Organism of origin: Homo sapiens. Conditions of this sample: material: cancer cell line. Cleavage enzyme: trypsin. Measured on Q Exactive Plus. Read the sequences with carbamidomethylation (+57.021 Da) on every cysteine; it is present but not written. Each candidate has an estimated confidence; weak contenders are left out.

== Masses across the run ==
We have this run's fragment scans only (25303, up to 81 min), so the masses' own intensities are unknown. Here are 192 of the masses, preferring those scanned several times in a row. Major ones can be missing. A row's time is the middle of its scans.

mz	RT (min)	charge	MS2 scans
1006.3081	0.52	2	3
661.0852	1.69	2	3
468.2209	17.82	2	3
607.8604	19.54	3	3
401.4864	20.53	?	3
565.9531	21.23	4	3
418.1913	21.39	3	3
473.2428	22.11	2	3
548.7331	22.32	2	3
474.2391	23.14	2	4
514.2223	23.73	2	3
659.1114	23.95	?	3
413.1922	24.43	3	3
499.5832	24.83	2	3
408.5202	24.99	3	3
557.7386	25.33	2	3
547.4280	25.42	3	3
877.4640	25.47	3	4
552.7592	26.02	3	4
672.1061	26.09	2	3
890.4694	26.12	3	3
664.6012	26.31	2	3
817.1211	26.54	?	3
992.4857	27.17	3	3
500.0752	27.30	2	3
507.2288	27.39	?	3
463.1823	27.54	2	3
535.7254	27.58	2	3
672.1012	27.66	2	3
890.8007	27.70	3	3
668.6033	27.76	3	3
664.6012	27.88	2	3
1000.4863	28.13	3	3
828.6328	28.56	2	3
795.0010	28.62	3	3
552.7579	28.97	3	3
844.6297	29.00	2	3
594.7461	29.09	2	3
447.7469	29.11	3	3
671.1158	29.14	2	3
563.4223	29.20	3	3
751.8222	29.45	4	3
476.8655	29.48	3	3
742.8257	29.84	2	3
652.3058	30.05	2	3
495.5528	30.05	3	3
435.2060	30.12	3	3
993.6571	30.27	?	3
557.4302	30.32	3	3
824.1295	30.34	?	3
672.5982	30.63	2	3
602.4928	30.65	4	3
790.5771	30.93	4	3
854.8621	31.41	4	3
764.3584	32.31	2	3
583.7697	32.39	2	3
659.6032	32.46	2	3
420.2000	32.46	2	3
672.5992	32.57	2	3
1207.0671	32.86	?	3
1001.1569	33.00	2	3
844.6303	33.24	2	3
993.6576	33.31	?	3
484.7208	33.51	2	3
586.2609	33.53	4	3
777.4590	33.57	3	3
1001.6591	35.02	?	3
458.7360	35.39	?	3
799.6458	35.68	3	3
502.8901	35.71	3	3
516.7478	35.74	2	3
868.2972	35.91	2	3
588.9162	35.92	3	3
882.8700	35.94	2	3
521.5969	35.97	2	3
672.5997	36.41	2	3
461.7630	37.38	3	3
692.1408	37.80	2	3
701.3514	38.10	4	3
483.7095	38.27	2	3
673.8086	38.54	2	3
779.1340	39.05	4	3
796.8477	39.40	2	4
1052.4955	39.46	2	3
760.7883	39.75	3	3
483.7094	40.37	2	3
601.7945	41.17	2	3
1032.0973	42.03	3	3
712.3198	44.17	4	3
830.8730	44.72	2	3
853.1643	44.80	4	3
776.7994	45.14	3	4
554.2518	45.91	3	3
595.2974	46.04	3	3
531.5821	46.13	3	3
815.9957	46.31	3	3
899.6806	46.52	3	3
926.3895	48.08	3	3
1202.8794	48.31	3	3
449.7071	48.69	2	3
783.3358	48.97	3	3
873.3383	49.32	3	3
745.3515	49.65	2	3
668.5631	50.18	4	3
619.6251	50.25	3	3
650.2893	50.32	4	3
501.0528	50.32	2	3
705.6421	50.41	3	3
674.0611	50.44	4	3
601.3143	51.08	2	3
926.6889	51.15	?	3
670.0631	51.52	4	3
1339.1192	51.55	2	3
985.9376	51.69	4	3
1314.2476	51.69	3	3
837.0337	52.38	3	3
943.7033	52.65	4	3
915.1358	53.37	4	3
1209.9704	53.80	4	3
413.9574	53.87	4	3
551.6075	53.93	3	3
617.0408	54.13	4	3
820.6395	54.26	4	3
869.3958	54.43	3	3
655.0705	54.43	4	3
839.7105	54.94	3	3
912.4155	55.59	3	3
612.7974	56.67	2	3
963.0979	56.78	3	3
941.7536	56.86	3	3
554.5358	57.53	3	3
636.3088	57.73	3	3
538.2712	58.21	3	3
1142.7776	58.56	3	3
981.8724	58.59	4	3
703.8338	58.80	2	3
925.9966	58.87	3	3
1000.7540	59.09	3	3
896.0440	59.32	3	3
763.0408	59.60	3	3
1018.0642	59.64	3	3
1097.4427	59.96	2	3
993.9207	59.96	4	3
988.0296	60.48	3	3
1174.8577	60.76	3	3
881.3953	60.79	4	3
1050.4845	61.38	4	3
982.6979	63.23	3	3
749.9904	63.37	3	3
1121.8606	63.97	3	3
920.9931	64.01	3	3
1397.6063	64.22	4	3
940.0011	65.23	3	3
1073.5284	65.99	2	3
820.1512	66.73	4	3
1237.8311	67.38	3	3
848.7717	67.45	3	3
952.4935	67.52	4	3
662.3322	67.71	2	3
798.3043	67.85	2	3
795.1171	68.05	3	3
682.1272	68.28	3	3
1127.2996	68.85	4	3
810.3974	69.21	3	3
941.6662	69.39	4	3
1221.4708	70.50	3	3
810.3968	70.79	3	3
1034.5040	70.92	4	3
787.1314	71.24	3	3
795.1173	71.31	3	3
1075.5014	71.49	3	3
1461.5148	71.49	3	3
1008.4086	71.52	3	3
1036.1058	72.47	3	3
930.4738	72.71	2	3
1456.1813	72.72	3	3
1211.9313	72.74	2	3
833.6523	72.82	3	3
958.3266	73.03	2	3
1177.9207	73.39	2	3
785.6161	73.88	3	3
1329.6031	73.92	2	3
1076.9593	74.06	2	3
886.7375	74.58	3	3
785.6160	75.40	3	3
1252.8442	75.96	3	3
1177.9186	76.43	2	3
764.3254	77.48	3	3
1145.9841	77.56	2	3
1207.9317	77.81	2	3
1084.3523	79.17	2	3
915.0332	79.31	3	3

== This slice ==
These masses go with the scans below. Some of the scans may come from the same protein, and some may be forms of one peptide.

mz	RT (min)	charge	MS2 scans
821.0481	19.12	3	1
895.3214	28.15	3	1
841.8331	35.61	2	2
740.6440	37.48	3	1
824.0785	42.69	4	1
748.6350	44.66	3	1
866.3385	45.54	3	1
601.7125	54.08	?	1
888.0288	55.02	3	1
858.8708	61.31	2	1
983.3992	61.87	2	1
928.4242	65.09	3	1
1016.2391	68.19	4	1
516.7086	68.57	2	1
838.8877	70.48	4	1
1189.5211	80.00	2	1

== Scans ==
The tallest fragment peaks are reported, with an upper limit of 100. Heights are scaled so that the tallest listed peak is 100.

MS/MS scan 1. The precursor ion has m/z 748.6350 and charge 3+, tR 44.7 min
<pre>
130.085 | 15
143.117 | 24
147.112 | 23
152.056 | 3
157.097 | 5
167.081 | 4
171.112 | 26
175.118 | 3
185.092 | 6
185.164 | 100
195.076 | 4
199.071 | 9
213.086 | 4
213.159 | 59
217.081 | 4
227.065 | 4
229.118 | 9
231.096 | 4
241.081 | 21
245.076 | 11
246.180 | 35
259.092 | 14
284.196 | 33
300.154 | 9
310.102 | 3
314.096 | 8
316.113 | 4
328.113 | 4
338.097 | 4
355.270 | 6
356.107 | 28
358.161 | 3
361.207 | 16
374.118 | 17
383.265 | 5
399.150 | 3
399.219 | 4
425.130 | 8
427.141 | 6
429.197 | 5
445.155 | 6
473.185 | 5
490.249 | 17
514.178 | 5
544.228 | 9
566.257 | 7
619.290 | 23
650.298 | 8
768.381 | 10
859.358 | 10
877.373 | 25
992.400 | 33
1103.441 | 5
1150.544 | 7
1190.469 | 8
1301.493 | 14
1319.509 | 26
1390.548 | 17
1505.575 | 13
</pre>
Labelled peaks: 185.16: a2 | 213.16: b2 | 246.18: y2 | 992.40: y8 | 284.20: b3 | 356.11: internal-EED-18 | 171.11: internal-VA | 1319.51: y11-98 | 877.37: y7 | 143.12: internal-VA-28 | 147.11: y1 | 619.29: y5 | 241.08: internal-EE-18 | 1390.55: y12-98 | 374.12: internal-EED | 490.25: y4 | 361.21: y3 | 130.09: y1-17 | 259.09: internal-EE | 1505.58: y13-98 | 245.08: internal-ED | 859.36: y7-18 | 229.12: internal-VE | 300.15: internal-AVE | 1190.47: y10-98 | 355.27: a4 | 445.16: internal-EEDA | 473.19: internal-VEED | 383.27: b4 | 1103.44: y9-18 | 429.20: internal-AVEE | 399.22: internal-VAVE | 316.11: internal-EDA | 227.07: internal-ED-18 | 231.10: internal-EE-28 | 217.08: internal-ED-28 | 358.16: internal-VEE
Suggested sequence: LVAVEEDAES(ph)EDEEEEDVK
Probability: 99%
Protein: Nucleophosmin (NPM1, P06748)

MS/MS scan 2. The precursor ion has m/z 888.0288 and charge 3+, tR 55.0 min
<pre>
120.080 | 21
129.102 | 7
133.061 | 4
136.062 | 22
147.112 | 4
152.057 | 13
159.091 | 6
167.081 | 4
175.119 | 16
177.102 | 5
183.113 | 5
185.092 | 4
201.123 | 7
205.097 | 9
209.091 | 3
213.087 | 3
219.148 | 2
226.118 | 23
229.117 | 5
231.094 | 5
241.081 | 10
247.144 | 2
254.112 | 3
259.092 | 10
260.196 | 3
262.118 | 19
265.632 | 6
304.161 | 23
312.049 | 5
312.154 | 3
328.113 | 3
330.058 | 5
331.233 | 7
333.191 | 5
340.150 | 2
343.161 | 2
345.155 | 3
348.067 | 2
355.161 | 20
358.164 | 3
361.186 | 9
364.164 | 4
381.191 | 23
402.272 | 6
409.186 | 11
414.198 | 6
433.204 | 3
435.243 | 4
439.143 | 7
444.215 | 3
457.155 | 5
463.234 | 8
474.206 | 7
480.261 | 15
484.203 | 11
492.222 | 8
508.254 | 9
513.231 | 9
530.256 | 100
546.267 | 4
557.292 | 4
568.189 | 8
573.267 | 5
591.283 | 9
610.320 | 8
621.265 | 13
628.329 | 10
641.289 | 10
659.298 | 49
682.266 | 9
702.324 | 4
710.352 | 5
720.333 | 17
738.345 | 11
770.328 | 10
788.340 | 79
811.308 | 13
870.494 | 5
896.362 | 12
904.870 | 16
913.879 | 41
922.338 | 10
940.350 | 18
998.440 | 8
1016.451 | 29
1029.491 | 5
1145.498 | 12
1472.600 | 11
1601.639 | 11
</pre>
Labelled peaks: 530.26: y4 | 788.34: y6 | 659.30: y5 | 913.88: y15-98^2 | 1016.45: y8 | 304.16: y2 | 381.19: a4 | 226.12: internal-PQ | 120.08: immonium F | 355.16: internal-EPQ | 262.12: b3 | 720.33: b7-18 | 175.12: y1 | 480.26: a5 | 1145.50: y9 | 409.19: b4 | 484.20: internal-EPQE | 1472.60: y12-98 | 738.35: b7 | 1601.64: y13-98 | 241.08: internal-EE-18 | 259.09: internal-EE | 770.33: y6-18 | 641.29: y5-18 | 508.25: b5 | 205.10: b2 | 513.23: y4-17 | 361.19: internal-GGFV | 998.44: y8-18 | 201.12: internal-VT | 265.63: y4^2 | 710.35: a7 | 177.10: a2 | 229.12: internal-EV | 183.11: internal-VT-18 | 433.20: y3 | 219.15: internal-FV-28 | 247.14: internal-FV
Suggested sequence: FGGFVTEPQEES(ph)EEEVEEPEER
Probability: 99%
Protein: Ras GTPase-activating protein-binding protein 1 (G3BP1, Q13283)

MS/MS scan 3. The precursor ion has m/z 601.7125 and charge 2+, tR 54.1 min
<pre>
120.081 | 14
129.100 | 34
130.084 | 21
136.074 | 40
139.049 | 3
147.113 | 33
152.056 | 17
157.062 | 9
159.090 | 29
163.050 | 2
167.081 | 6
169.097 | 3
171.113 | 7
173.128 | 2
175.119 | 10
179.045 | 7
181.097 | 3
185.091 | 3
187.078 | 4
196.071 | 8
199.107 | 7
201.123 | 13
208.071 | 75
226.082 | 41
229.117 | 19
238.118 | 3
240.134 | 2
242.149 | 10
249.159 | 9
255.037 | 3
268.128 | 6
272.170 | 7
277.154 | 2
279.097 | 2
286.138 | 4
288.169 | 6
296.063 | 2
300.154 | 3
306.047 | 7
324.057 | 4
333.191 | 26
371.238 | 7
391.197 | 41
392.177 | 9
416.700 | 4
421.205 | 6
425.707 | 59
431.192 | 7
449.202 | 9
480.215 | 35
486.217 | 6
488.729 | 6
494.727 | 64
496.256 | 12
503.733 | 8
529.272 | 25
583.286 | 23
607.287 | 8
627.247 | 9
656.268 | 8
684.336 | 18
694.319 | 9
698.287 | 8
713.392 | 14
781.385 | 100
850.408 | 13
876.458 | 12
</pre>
Labelled peaks: 781.39: y6 | 425.71: y7-98^2 | 391.20: y6^2 | 136.07: immonium Y | 147.11: y1 | 159.09: immonium W | 333.19: y2 | 583.29: y4 | 130.08: y1-17 | 684.34: y5 | 850.41: y7-98 | 496.26: y3 | 157.06: b2-98 | 449.20: internal-PTSY | 199.11: internal-PT | 171.11: internal-PT-28 | 268.13: internal-PTS-18 | 324.06: b3-98 | 286.14: internal-PTS | 255.04: b2 | 181.10: internal-PT-18
Suggested sequence: S(ph)SS(ph)PTSYWK
Probability: 85%
Lower-ranked matches: SS(ph)S(ph)PTSYWK, probability 15%
The doubt is over which residue is modified.
Protein: Unconventional myosin-XVIIIa (MYO18A, Q92614)

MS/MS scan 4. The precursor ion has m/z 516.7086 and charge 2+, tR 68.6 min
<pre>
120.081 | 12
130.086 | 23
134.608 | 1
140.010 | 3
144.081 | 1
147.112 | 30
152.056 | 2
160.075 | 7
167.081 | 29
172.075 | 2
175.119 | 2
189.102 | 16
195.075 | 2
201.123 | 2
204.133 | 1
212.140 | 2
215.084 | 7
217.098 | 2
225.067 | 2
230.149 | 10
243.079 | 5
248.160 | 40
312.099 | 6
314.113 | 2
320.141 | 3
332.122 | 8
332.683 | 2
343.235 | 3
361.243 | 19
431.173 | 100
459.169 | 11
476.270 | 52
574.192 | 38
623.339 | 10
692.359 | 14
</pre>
Labelled peaks: 476.27: y4 | 248.16: y2 | 574.19: b5-98 | 147.11: y1 | 130.09: y1-17 | 361.24: y3 | 692.36: y6-98 | 120.08: immonium F | 459.17: b4-98 | 623.34: y5 | 230.15: y2-18 | 215.08: a2 | 312.10: b3-98 | 243.08: b2 | 343.24: y3-18 | 225.07: b2-18
Suggested sequence: (pyro)-QMS(ph)FDLTK
Probability: 99%
Protein: Kinase D-interacting substrate of 220 kDa (KIDINS220, Q9ULH0)

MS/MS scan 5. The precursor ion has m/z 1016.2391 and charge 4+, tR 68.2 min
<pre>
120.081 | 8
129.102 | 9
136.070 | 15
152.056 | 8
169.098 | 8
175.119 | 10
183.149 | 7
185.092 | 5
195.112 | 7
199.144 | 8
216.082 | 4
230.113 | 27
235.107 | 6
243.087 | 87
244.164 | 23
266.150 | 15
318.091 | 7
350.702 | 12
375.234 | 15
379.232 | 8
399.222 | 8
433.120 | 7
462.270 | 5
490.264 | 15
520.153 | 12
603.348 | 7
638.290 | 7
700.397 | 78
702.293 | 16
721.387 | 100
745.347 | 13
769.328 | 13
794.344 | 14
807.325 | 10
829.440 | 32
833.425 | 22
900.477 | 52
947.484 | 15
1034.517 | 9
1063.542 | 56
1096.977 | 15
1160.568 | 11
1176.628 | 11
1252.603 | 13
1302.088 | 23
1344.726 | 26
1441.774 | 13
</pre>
Labelled peaks: 721.39: y13^2 | 700.40: y6 | 1063.54: y9 | 900.48: y8 | 829.44: y7 | 1344.73: y12 | 1302.09: b25-18^2 | 702.29: b13^2 | 375.23: y3 | 490.26: y4 | 266.15: internal-PPA | 1096.98: b21^2 | 794.34: b15^2 | 745.35: b15-98^2 | 1441.77: y13 | 350.70: y6^2 | 1176.63: y10 | 807.33: b8-98 | 175.12: y1 | 169.10: internal-PA | 379.23: internal-PPAL | 195.11: internal-PP | 603.35: y5 | 235.11: internal-YA | 185.09: internal-PS
Suggested sequence: ADS(ph)HEGEVAEGKLPSPPGPQELLDSPPALYAEPLDSLR
Probability: 85%
Lower-ranked matches: ADSHEGEVAEGKLPS(ph)PPGPQELLDSPPALYAEPLDSLR, probability 5%
The doubt is over which residue is modified.
Protein: Docking protein 1 (DOK1, Q99704)

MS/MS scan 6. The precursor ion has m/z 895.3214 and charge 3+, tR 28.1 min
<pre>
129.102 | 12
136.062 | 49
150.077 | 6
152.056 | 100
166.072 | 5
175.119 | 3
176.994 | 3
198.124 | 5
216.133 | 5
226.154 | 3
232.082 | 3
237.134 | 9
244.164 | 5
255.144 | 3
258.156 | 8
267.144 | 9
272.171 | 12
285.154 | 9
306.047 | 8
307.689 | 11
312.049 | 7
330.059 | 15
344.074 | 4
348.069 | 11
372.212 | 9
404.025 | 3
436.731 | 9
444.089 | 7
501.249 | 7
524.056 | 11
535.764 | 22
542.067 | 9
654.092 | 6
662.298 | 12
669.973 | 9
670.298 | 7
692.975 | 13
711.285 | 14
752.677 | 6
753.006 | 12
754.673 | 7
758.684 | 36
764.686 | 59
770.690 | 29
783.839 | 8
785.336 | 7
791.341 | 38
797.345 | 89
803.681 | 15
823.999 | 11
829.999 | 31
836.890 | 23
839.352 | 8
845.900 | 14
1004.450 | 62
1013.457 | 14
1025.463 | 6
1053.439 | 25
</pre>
Labelled peaks: 535.76: y9-98^2 | 272.17: y2 | 307.69: y5^2 | 436.73: y7^2 | 285.15: b3-98 | 372.21: y6^2 | 258.16: y4^2 | 501.25: y8^2 | 198.12: b2-18 | 216.13: b2 | 255.14: y2-17 | 232.08: b4-17^2 | 175.12: y1
Suggested sequence: KSS(ph)PS(ph)KENES(ph)SDS(ph)EEEVSRPR
Probability: 25%
Lower-ranked matches: KSS(ph)PS(ph)KENESS(ph)DS(ph)EEEVSRPR, probability 25%; KSS(ph)PSKENES(ph)S(ph)DS(ph)EEEVSRPR, probability 20%
The doubt is over which residue is modified.
Protein: Nipped-B-like protein (NIPBL, Q6KC79), if the peptide is right

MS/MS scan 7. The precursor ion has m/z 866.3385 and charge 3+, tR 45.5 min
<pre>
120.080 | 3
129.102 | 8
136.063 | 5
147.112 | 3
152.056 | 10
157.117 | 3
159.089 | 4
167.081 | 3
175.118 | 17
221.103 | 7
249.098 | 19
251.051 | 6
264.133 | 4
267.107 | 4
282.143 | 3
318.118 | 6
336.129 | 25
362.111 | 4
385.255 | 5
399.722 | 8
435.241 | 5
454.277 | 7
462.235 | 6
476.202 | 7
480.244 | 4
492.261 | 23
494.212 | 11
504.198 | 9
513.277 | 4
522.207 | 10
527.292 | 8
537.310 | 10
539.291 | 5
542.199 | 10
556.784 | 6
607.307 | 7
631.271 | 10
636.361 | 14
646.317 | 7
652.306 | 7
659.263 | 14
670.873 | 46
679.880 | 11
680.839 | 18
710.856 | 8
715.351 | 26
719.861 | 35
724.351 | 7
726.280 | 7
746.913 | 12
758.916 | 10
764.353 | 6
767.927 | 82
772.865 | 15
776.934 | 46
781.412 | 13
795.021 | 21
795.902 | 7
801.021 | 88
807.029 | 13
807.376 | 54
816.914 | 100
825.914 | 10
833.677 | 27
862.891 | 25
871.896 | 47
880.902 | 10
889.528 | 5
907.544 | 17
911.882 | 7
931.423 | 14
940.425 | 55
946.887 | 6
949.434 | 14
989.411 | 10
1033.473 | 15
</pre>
Labelled peaks: 833.68: precursor-98^3 | 715.35: y12-98^2 | 336.13: b3 | 492.26: y8^2 | 249.10: b2 | 680.84: y11^2 | 175.12: y1 | 772.87: y13-98^2 | 659.26: b5 | 781.41: y6-17 | 494.21: a4 | 522.21: b4 | 989.41: y16-98^2 | 631.27: a5 | 504.20: b4-18 | 399.72: y6^2 | 607.31: y10^2 | 221.10: a2 | 318.12: b3-18 | 556.78: y9^2 | 385.26: y3 | 435.24: y7^2 | 159.09: immonium W | 120.08: immonium F
Suggested sequence: (pyro)-QHSWHES(ph)DS(ph)FTENAPCRPLR
Probability: 98%
Protein: G patch domain-containing protein 2-like (GPATCH2L, Q9NWQ4)

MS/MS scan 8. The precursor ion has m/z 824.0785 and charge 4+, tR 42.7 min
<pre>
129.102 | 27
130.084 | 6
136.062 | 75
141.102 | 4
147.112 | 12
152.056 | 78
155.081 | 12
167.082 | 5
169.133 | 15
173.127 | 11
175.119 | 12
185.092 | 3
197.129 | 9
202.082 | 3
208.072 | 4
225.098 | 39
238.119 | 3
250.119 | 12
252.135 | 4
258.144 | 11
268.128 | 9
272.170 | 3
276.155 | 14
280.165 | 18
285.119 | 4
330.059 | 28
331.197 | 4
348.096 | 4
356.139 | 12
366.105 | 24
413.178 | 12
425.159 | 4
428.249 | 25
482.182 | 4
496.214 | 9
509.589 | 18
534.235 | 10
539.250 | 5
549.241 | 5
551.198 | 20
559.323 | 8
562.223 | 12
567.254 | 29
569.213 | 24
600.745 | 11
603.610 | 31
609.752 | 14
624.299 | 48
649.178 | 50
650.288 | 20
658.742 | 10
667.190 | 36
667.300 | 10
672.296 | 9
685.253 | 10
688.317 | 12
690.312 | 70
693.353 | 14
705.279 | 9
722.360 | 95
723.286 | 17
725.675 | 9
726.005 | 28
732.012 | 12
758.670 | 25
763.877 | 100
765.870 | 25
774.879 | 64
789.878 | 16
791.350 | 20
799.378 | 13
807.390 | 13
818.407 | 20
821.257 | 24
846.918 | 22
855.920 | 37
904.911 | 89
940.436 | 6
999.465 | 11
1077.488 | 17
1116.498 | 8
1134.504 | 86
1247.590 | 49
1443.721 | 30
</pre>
Labelled peaks: 763.88: y15-98^2 | 722.36: y14^2 | 904.91: y17^2 | 1134.50: y11 | 690.31: y6 | 649.18: b6-18 | 1247.59: y12 | 624.30: y12^2 | 225.10: b2 | 855.92: y17-98^2 | 667.19: b6 | 603.61: y17^3 | 1443.72: y14 | 129.10: y1-18 | 366.11: internal-PST(ph) | 821.26: b8 | 569.21: b6-98 | 818.41: y7 | 551.20: b12-98^2 | 1077.49: y10 | 723.29: b8-98 | 169.13: internal-PV-28 | 276.16: y2 | 807.39: y16-98^2 | 562.22: internal-PST(ph)PV | 155.08: internal-PG | 356.14: b3 | 147.11: y1 | 258.14: y2-18 | 658.74: b14-98^2 | 197.13: internal-PV | 672.30: y6-18 | 1116.50: y11-18 | 940.44: y18^2 | 130.08: y1-17 | 539.25: y10^2 | 167.08: internal-SP-18 | 425.16: b4-98 | 482.18: b5-98 | 348.10: internal-PST(ph)-18 | 252.14: internal-PGP | 185.09: internal-SP | 202.08: internal-GGS
Suggested sequence: SHMS(ph)GSPGPGGS(ph)NTAPST(ph)PVIGGSDKPGMEEK
Probability: 50%
Lower-ranked matches: SHMSGS(ph)PGPGGS(ph)NTAPST(ph)PVIGGSDKPGMEEK, probability 30%; SHMS(ph)GSPGPGGSNT(ph)APST(ph)PVIGGSDKPGMEEK, probability 5%; SHMSGS(ph)PGPGGSNT(ph)APST(ph)PVIGGSDKPGMEEK, probability 5%
The doubt is over which residue is modified.
Protein: Extended synaptotagmin-2 (ESYT2, A0FGR8)

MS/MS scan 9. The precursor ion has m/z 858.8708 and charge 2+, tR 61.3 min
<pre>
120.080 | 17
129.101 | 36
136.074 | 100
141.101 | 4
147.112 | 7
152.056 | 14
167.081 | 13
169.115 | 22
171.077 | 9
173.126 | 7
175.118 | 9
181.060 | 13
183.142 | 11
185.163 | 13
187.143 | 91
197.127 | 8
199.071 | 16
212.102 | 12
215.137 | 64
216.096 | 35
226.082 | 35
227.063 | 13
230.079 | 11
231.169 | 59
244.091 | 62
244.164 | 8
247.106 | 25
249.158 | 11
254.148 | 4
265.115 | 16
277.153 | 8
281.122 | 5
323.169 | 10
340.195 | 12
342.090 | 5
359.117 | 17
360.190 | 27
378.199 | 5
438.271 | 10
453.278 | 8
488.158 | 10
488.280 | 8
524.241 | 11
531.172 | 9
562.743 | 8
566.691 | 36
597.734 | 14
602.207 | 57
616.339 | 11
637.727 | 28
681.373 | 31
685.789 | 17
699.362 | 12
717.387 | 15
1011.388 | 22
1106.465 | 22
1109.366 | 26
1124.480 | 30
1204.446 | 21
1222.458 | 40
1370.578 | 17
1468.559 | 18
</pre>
Labelled peaks: 136.07: immonium Y | 244.09: b2 | 231.17: y2 | 1222.46: b10 | 226.08: b2-18 | 216.10: a2 | 1124.48: b10-98 | 360.19: internal-LYT-18 | 1109.37: b9 | 1011.39: b9-98 | 1204.45: b10-18 | 1468.56: b12-18 | 359.12: b3 | 717.39: internal-PNKLYT | 227.06: b2-17 | 340.20: internal-PNK | 616.34: internal-PNKLY | 488.16: b4 | 562.74: b10-98^2 | 453.28: internal-PNKL | 342.09: b3-17 | 378.20: internal-LYT
Suggested sequence: NEDEDS(ph)PNKLYTLV
Probability: 85%
Protein: Large ribosomal subunit protein eL31 (RPL31, P62899)

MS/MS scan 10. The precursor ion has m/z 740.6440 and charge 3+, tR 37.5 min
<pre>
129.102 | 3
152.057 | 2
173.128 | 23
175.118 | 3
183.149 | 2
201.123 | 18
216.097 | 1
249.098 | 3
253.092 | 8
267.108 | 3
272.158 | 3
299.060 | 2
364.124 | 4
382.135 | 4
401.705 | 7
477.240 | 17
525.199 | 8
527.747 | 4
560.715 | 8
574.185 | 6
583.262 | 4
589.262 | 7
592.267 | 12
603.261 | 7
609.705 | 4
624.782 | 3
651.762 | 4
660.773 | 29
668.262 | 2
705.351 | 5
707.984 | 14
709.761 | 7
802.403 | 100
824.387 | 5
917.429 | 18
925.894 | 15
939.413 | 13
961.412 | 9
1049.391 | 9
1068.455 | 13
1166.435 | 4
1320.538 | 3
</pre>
Labelled peaks: 802.40: y7 | 660.77: b12-98^2 | 173.13: a2 | 917.43: y8 | 201.12: b2 | 477.24: y4 | 925.89: y16-98^2 | 707.98: precursor-98^3 | 1068.46: b10-98 | 939.41: b9-98 | 592.27: y5 | 961.41: y17-98^2 | 253.09: internal-HD | 709.76: b12^2 | 401.71: y7^2 | 603.26: b11-98^2 | 705.35: y6 | 824.39: b8-98 | 527.75: y9^2 | 1166.44: b10 | 583.26: y10-18^2 | 382.14: internal-DEH | 364.12: internal-DEH-18 | 175.12: y1 | 272.16: b3 | 267.11: internal-EH | 249.10: internal-EH-18 | 1320.54: b12-98 | 216.10: internal-NT
Suggested sequence: SLAPDRS(ph)DDEHDPLDNTSR
Probability: 99%
Protein: Unconventional myosin-XVIIIa (MYO18A, Q92614)

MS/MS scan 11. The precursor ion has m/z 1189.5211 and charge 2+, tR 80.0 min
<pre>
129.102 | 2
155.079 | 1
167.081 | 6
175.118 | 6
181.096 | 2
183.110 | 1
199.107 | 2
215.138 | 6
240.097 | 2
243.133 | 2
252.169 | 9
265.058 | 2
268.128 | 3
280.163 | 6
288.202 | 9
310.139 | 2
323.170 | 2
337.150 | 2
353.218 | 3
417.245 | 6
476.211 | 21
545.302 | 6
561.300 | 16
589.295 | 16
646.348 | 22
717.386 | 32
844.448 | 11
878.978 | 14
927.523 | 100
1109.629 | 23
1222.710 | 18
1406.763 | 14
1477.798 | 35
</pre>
Labelled peaks: 927.52: y8 | 717.39: y6 | 1109.63: y10-98 | 646.35: y5 | 1222.71: y11-98 | 288.20: y2 | 175.12: y1 | 545.30: y4 | 417.25: y3 | 215.14: internal-EL-28 | 199.11: a2 | 310.14: b3-98 | 265.06: internal-PS(ph) | 243.13: internal-EL
Suggested sequence: EPT(ph)PS(ph)IASDIS(ph)LPIATQELR
Probability: 50%
Lower-ranked matches: EPT(ph)PSIAS(ph)DIS(ph)LPIATQELR, probability 35%; EPTPS(ph)IAS(ph)DIS(ph)LPIATQELR, probability 10%
The doubt is over which residue is modified.
Protein: Extended synaptotagmin-2 (ESYT2, A0FGR8)

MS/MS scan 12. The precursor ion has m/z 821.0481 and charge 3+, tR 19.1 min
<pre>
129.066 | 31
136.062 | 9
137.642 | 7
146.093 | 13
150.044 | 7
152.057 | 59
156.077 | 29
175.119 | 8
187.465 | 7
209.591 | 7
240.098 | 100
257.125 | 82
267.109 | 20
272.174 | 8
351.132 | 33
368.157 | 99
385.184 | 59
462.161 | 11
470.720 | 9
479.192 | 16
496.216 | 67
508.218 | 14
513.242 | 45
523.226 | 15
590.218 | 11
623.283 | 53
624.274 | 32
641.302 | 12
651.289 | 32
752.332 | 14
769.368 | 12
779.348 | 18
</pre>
Labelled peaks: 240.10: b2-17 | 368.16: b3-17 | 257.13: b2 | 496.22: b4-17 | 385.18: b3 | 513.24: b4 | 624.27: b5-17 | 752.33: b6-17 | 641.30: b5 | 769.37: b6 | 175.12: y1
Suggested sequence: QQQQQQQQQQQQQQY(ph)HIR
Probability: 65%
Protein: Mediator of RNA polymerase II transcription subunit 12 (MED12, Q93074), if the peptide is right

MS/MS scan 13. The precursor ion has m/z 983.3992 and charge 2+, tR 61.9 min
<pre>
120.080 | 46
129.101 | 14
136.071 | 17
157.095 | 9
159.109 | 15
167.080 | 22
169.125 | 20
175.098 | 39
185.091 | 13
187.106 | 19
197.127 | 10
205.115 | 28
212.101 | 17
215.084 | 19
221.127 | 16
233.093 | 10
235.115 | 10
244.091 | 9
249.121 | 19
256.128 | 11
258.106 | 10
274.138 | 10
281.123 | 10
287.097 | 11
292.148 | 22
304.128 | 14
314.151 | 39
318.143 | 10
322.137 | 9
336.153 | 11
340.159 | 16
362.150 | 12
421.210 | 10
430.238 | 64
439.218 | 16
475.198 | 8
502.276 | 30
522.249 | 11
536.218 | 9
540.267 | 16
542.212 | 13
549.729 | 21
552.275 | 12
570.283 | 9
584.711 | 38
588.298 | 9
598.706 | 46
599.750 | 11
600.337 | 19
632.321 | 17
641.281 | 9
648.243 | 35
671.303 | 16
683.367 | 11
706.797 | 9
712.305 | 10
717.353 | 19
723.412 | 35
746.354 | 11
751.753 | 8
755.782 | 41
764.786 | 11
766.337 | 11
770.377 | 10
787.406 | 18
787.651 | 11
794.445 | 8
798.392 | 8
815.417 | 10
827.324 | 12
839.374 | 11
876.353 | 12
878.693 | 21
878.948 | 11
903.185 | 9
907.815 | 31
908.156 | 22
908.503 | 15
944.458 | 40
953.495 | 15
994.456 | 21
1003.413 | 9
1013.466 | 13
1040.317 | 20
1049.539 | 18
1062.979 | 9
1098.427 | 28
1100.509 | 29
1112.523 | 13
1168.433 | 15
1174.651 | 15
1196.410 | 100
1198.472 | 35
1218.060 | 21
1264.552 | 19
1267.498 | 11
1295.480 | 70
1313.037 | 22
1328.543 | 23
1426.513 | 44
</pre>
Labelled peaks: 1196.41: b11 | 1295.48: b12 | 598.71: b11^2 | 120.08: immonium F | 1426.51: b13 | 755.78: b14-17^2 | 648.24: b12^2 | 205.12: y2 | 1098.43: b11-98 | 1328.54: b13-98 | 292.15: y3 | 549.73: b11-98^2 | 1040.32: b9 | 187.11: y2-18 | 671.30: y6 | 540.27: y5 | 439.22: y4 | 304.13: internal-FSS-18 | 827.32: b8-98 | 336.15: internal-TFS | 522.25: y5-18 | 770.38: y7 | 421.21: y4-18 | 274.14: y3-18 | 712.31: b7-98 | 318.14: internal-TFS-18 | 244.09: b3 | 322.14: internal-FSS
Suggested sequence: AGDRNS(ph)EDDGVVMTFSSV
Probability: 99%
Protein: Protein AATF (AATF, Q9NY61)

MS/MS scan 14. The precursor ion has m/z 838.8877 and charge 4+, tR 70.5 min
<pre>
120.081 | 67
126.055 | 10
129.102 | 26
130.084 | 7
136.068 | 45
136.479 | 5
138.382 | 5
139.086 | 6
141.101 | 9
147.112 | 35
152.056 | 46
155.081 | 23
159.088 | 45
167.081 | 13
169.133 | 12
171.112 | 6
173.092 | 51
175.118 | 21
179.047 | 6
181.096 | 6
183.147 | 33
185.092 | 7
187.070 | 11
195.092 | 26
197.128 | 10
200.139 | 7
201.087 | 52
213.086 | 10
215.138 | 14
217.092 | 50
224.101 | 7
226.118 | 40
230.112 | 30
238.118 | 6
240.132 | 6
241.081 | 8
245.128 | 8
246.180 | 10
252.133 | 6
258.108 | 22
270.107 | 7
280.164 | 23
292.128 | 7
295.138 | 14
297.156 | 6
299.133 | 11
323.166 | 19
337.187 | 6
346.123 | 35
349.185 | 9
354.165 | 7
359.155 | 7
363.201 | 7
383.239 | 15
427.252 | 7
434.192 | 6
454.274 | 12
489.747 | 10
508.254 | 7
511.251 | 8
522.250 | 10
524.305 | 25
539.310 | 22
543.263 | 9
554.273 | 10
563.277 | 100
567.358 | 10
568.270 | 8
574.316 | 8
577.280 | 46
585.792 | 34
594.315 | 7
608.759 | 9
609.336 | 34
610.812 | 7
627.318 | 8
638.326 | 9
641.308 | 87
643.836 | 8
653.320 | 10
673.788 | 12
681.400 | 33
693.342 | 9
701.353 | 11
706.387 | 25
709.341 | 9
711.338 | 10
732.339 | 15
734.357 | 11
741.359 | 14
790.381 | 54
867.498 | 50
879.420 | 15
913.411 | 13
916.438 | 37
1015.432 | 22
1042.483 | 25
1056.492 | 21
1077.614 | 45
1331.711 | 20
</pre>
Labelled peaks: 120.08: immonium F | 1077.61: y9 | 916.44: b8 | 147.11: y1 | 609.34: y11-98^2 | 681.40: y6 | 129.10: y1-18 | 539.31: y9^2 | 1056.49: b10-98 | 1331.71: y12-98 | 383.24: y3 | 454.27: y4 | 299.13: internal-PSN | 567.36: y5 | 246.18: y2 | 245.13: b2 | 130.08: y1-17 | 297.16: internal-PQA
Suggested sequence: FPSNLEVEAS(ph)PQASSAEVNAS(ph)PLWNLAHVK
Probability: 55%
Lower-ranked matches: FPSNLEVEASPQAS(ph)SAEVNAS(ph)PLWNLAHVK, probability 15%; FPSNLEVEASPQASS(ph)AEVNAS(ph)PLWNLAHVK, probability 10%; FPS(ph)NLEVEASPQASSAEVNAS(ph)PLWNLAHVK, probability 5%
The doubt is over which residue is modified.
Protein: STAGA complex 65 subunit gamma (SUPT7L, O94864)

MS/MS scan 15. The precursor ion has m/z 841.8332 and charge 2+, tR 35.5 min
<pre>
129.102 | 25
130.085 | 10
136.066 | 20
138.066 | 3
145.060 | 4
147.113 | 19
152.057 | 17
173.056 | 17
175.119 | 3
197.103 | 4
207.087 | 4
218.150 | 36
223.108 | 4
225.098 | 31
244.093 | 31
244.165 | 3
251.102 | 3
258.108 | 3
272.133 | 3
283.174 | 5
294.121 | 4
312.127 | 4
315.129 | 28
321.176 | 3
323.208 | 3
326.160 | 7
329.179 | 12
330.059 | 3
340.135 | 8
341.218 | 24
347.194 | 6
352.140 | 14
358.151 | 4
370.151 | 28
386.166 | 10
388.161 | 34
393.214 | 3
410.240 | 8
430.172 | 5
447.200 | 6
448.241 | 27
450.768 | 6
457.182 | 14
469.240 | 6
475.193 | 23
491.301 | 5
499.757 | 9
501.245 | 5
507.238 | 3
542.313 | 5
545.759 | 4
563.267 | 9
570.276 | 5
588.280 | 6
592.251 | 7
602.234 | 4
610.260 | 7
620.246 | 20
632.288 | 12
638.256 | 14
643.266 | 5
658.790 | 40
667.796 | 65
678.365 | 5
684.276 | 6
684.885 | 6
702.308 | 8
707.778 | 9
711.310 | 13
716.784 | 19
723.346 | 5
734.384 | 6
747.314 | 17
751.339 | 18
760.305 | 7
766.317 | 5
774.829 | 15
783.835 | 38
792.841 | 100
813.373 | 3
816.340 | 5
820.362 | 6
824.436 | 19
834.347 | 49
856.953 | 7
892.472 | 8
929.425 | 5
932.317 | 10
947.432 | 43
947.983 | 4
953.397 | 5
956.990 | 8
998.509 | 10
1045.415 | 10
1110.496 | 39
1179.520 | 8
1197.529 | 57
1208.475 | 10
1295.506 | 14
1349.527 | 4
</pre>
Labelled peaks: 792.84: precursor-98^2 | 667.80: y12-98^2 | 1197.53: y11-98 | 834.35: y8-98 | 947.43: y9-98 | 1110.50: y10-98 | 218.15: y2 | 388.16: b3 | 225.10: internal-SH | 370.15: b3-18 | 448.24: y4 | 129.10: y1-18 | 475.19: b4 | 620.25: b5-18 | 716.78: y12^2 | 147.11: y1 | 751.34: b6 | 747.31: y7-98 | 1295.51: y11 | 638.26: b5 | 457.18: b4-18 | 711.31: y13-98^2 | 329.18: y3-18 | 632.29: y6-98 | 1208.48: y10 | 1045.42: y9 | 932.32: y8 | 130.09: y1-17 | 707.78: y12-18^2 | 563.27: y5 | 610.26: a5 | 760.31: y13^2 | 684.28: b12-98^2 | 347.19: y3 | 447.20: a4 | 820.36: b7-18 | 723.35: a6 | 953.40: b8 | 501.25: internal-HSYL | 207.09: internal-SH-18 | 197.10: internal-SH-28 | 223.11: a2 | 251.10: b2
Suggested sequence: YSHSYLSDS(ph)DTEAK
Probability: 99%
Protein: Unconventional myosin-XVIIIa (MYO18A, Q92614)

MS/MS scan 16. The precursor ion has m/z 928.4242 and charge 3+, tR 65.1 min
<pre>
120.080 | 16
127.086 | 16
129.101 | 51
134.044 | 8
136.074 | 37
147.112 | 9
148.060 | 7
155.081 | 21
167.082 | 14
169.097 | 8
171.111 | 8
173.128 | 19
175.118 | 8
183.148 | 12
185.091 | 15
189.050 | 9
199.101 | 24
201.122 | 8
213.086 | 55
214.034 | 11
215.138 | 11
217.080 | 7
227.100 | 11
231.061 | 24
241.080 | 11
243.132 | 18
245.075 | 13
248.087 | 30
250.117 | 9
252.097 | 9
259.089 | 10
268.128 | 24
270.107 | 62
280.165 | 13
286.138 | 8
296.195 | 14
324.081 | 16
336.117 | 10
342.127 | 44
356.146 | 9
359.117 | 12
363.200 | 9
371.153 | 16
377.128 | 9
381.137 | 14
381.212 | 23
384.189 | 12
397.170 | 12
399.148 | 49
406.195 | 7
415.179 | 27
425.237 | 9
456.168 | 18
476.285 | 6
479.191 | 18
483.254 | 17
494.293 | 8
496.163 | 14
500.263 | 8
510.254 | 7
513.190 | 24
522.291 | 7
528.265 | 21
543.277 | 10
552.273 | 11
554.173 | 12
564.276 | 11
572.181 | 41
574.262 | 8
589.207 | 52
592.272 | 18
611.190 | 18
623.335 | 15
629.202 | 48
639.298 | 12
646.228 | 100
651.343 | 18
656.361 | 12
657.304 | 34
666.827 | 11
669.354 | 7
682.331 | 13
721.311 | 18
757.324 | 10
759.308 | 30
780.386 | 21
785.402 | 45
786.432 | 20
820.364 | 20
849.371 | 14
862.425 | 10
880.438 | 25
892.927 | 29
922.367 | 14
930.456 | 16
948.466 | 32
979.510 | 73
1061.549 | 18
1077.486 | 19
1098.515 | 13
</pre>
Labelled peaks: 646.23: y6 | 979.51: b9-98 | 270.11: internal-GPD | 589.21: y5 | 399.15: internal-GPDE | 629.20: y6-17 | 342.13: internal-PDE | 572.18: y5-17 | 136.07: immonium Y | 657.30: internal-PSTELE | 248.09: y2 | 759.31: y7 | 415.18: internal-PSTE | 880.44: b8-98 | 268.13: b3-98 | 231.06: y2-17 | 381.21: b4-98 | 528.27: internal-PSTEL | 1077.49: b9 | 479.19: b4 | 592.27: b5 | 721.31: b6 | 456.17: internal-PDEN | 623.34: b6-98 | 922.37: y8 | 849.37: b7 | 359.12: y3-18 | 564.28: a5 | 377.13: y3 | 134.04: y1 | 494.29: b5-98 | 574.26: b5-18 | 286.14: internal-PST | 406.20: internal-LEY
Suggested sequence: T(ph)PSLLEQEVKPSTELEYLGPDEND
Probability: 70%
Lower-ranked matches: TPS(ph)LLEQEVKPSTELEYLGPDEND, probability 25%
The doubt is over which residue is modified.
Protein: Solute carrier family 2, facilitated glucose transporter member 4 (SLC2A4, P14672)

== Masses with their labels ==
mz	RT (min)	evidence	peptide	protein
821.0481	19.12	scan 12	QQQQQQQQQQQQQQY(ph)HIR (uncertain)	MED12, if the peptide is right
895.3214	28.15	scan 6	KSS(ph)PS(ph)KENES(ph)SDS(ph)EEEVSRPR (only a guess)	NIPBL, if the peptide is right
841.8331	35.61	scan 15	YSHSYLSDS(ph)DTEAK	MYO18A
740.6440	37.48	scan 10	SLAPDRS(ph)DDEHDPLDNTSR	MYO18A
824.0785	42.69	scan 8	SHMS(ph)GSPGPGGS(ph)NTAPST(ph)PVIGGSDKPGMEEK (site uncertain)	ESYT2
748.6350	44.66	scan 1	LVAVEEDAES(ph)EDEEEEDVK	NPM1
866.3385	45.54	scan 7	(pyro)-QHSWHES(ph)DS(ph)FTENAPCRPLR	GPATCH2L
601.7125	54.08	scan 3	S(ph)SS(ph)PTSYWK (site uncertain)	MYO18A
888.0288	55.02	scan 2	FGGFVTEPQEES(ph)EEEVEEPEER	G3BP1
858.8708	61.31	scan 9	NEDEDS(ph)PNKLYTLV	RPL31
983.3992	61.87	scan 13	AGDRNS(ph)EDDGVVMTFSSV	AATF
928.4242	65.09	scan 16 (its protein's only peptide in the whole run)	T(ph)PSLLEQEVKPSTELEYLGPDEND (site uncertain)	SLC2A4 (rests on one peptide)
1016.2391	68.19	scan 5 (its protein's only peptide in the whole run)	ADS(ph)HEGEVAEGKLPSPPGPQELLDSPPALYAEPLDSLR (site uncertain)	DOK1 (rests on one peptide)
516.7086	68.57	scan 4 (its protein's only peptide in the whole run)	(pyro)-QMS(ph)FDLTK	KIDINS220 (rests on one peptide)
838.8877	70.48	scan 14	FPSNLEVEAS(ph)PQASSAEVNAS(ph)PLWNLAHVK (site uncertain)	SUPT7L
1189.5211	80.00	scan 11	EPT(ph)PS(ph)IASDIS(ph)LPIATQELR (site uncertain)	ESYT2

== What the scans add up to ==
- Scans 3, 10 and 15: 3 peptides of Unconventional myosin-XVIIIa (MYO18A, Q92614). These scans cover residues 2005-2032 and 2035-2048 of its 2054 residues.
- Scans 8 and 11: 2 peptides of Extended synaptotagmin-2 (ESYT2, A0FGR8). These scans cover residues 688-719 and 751-770 of its 921 residues.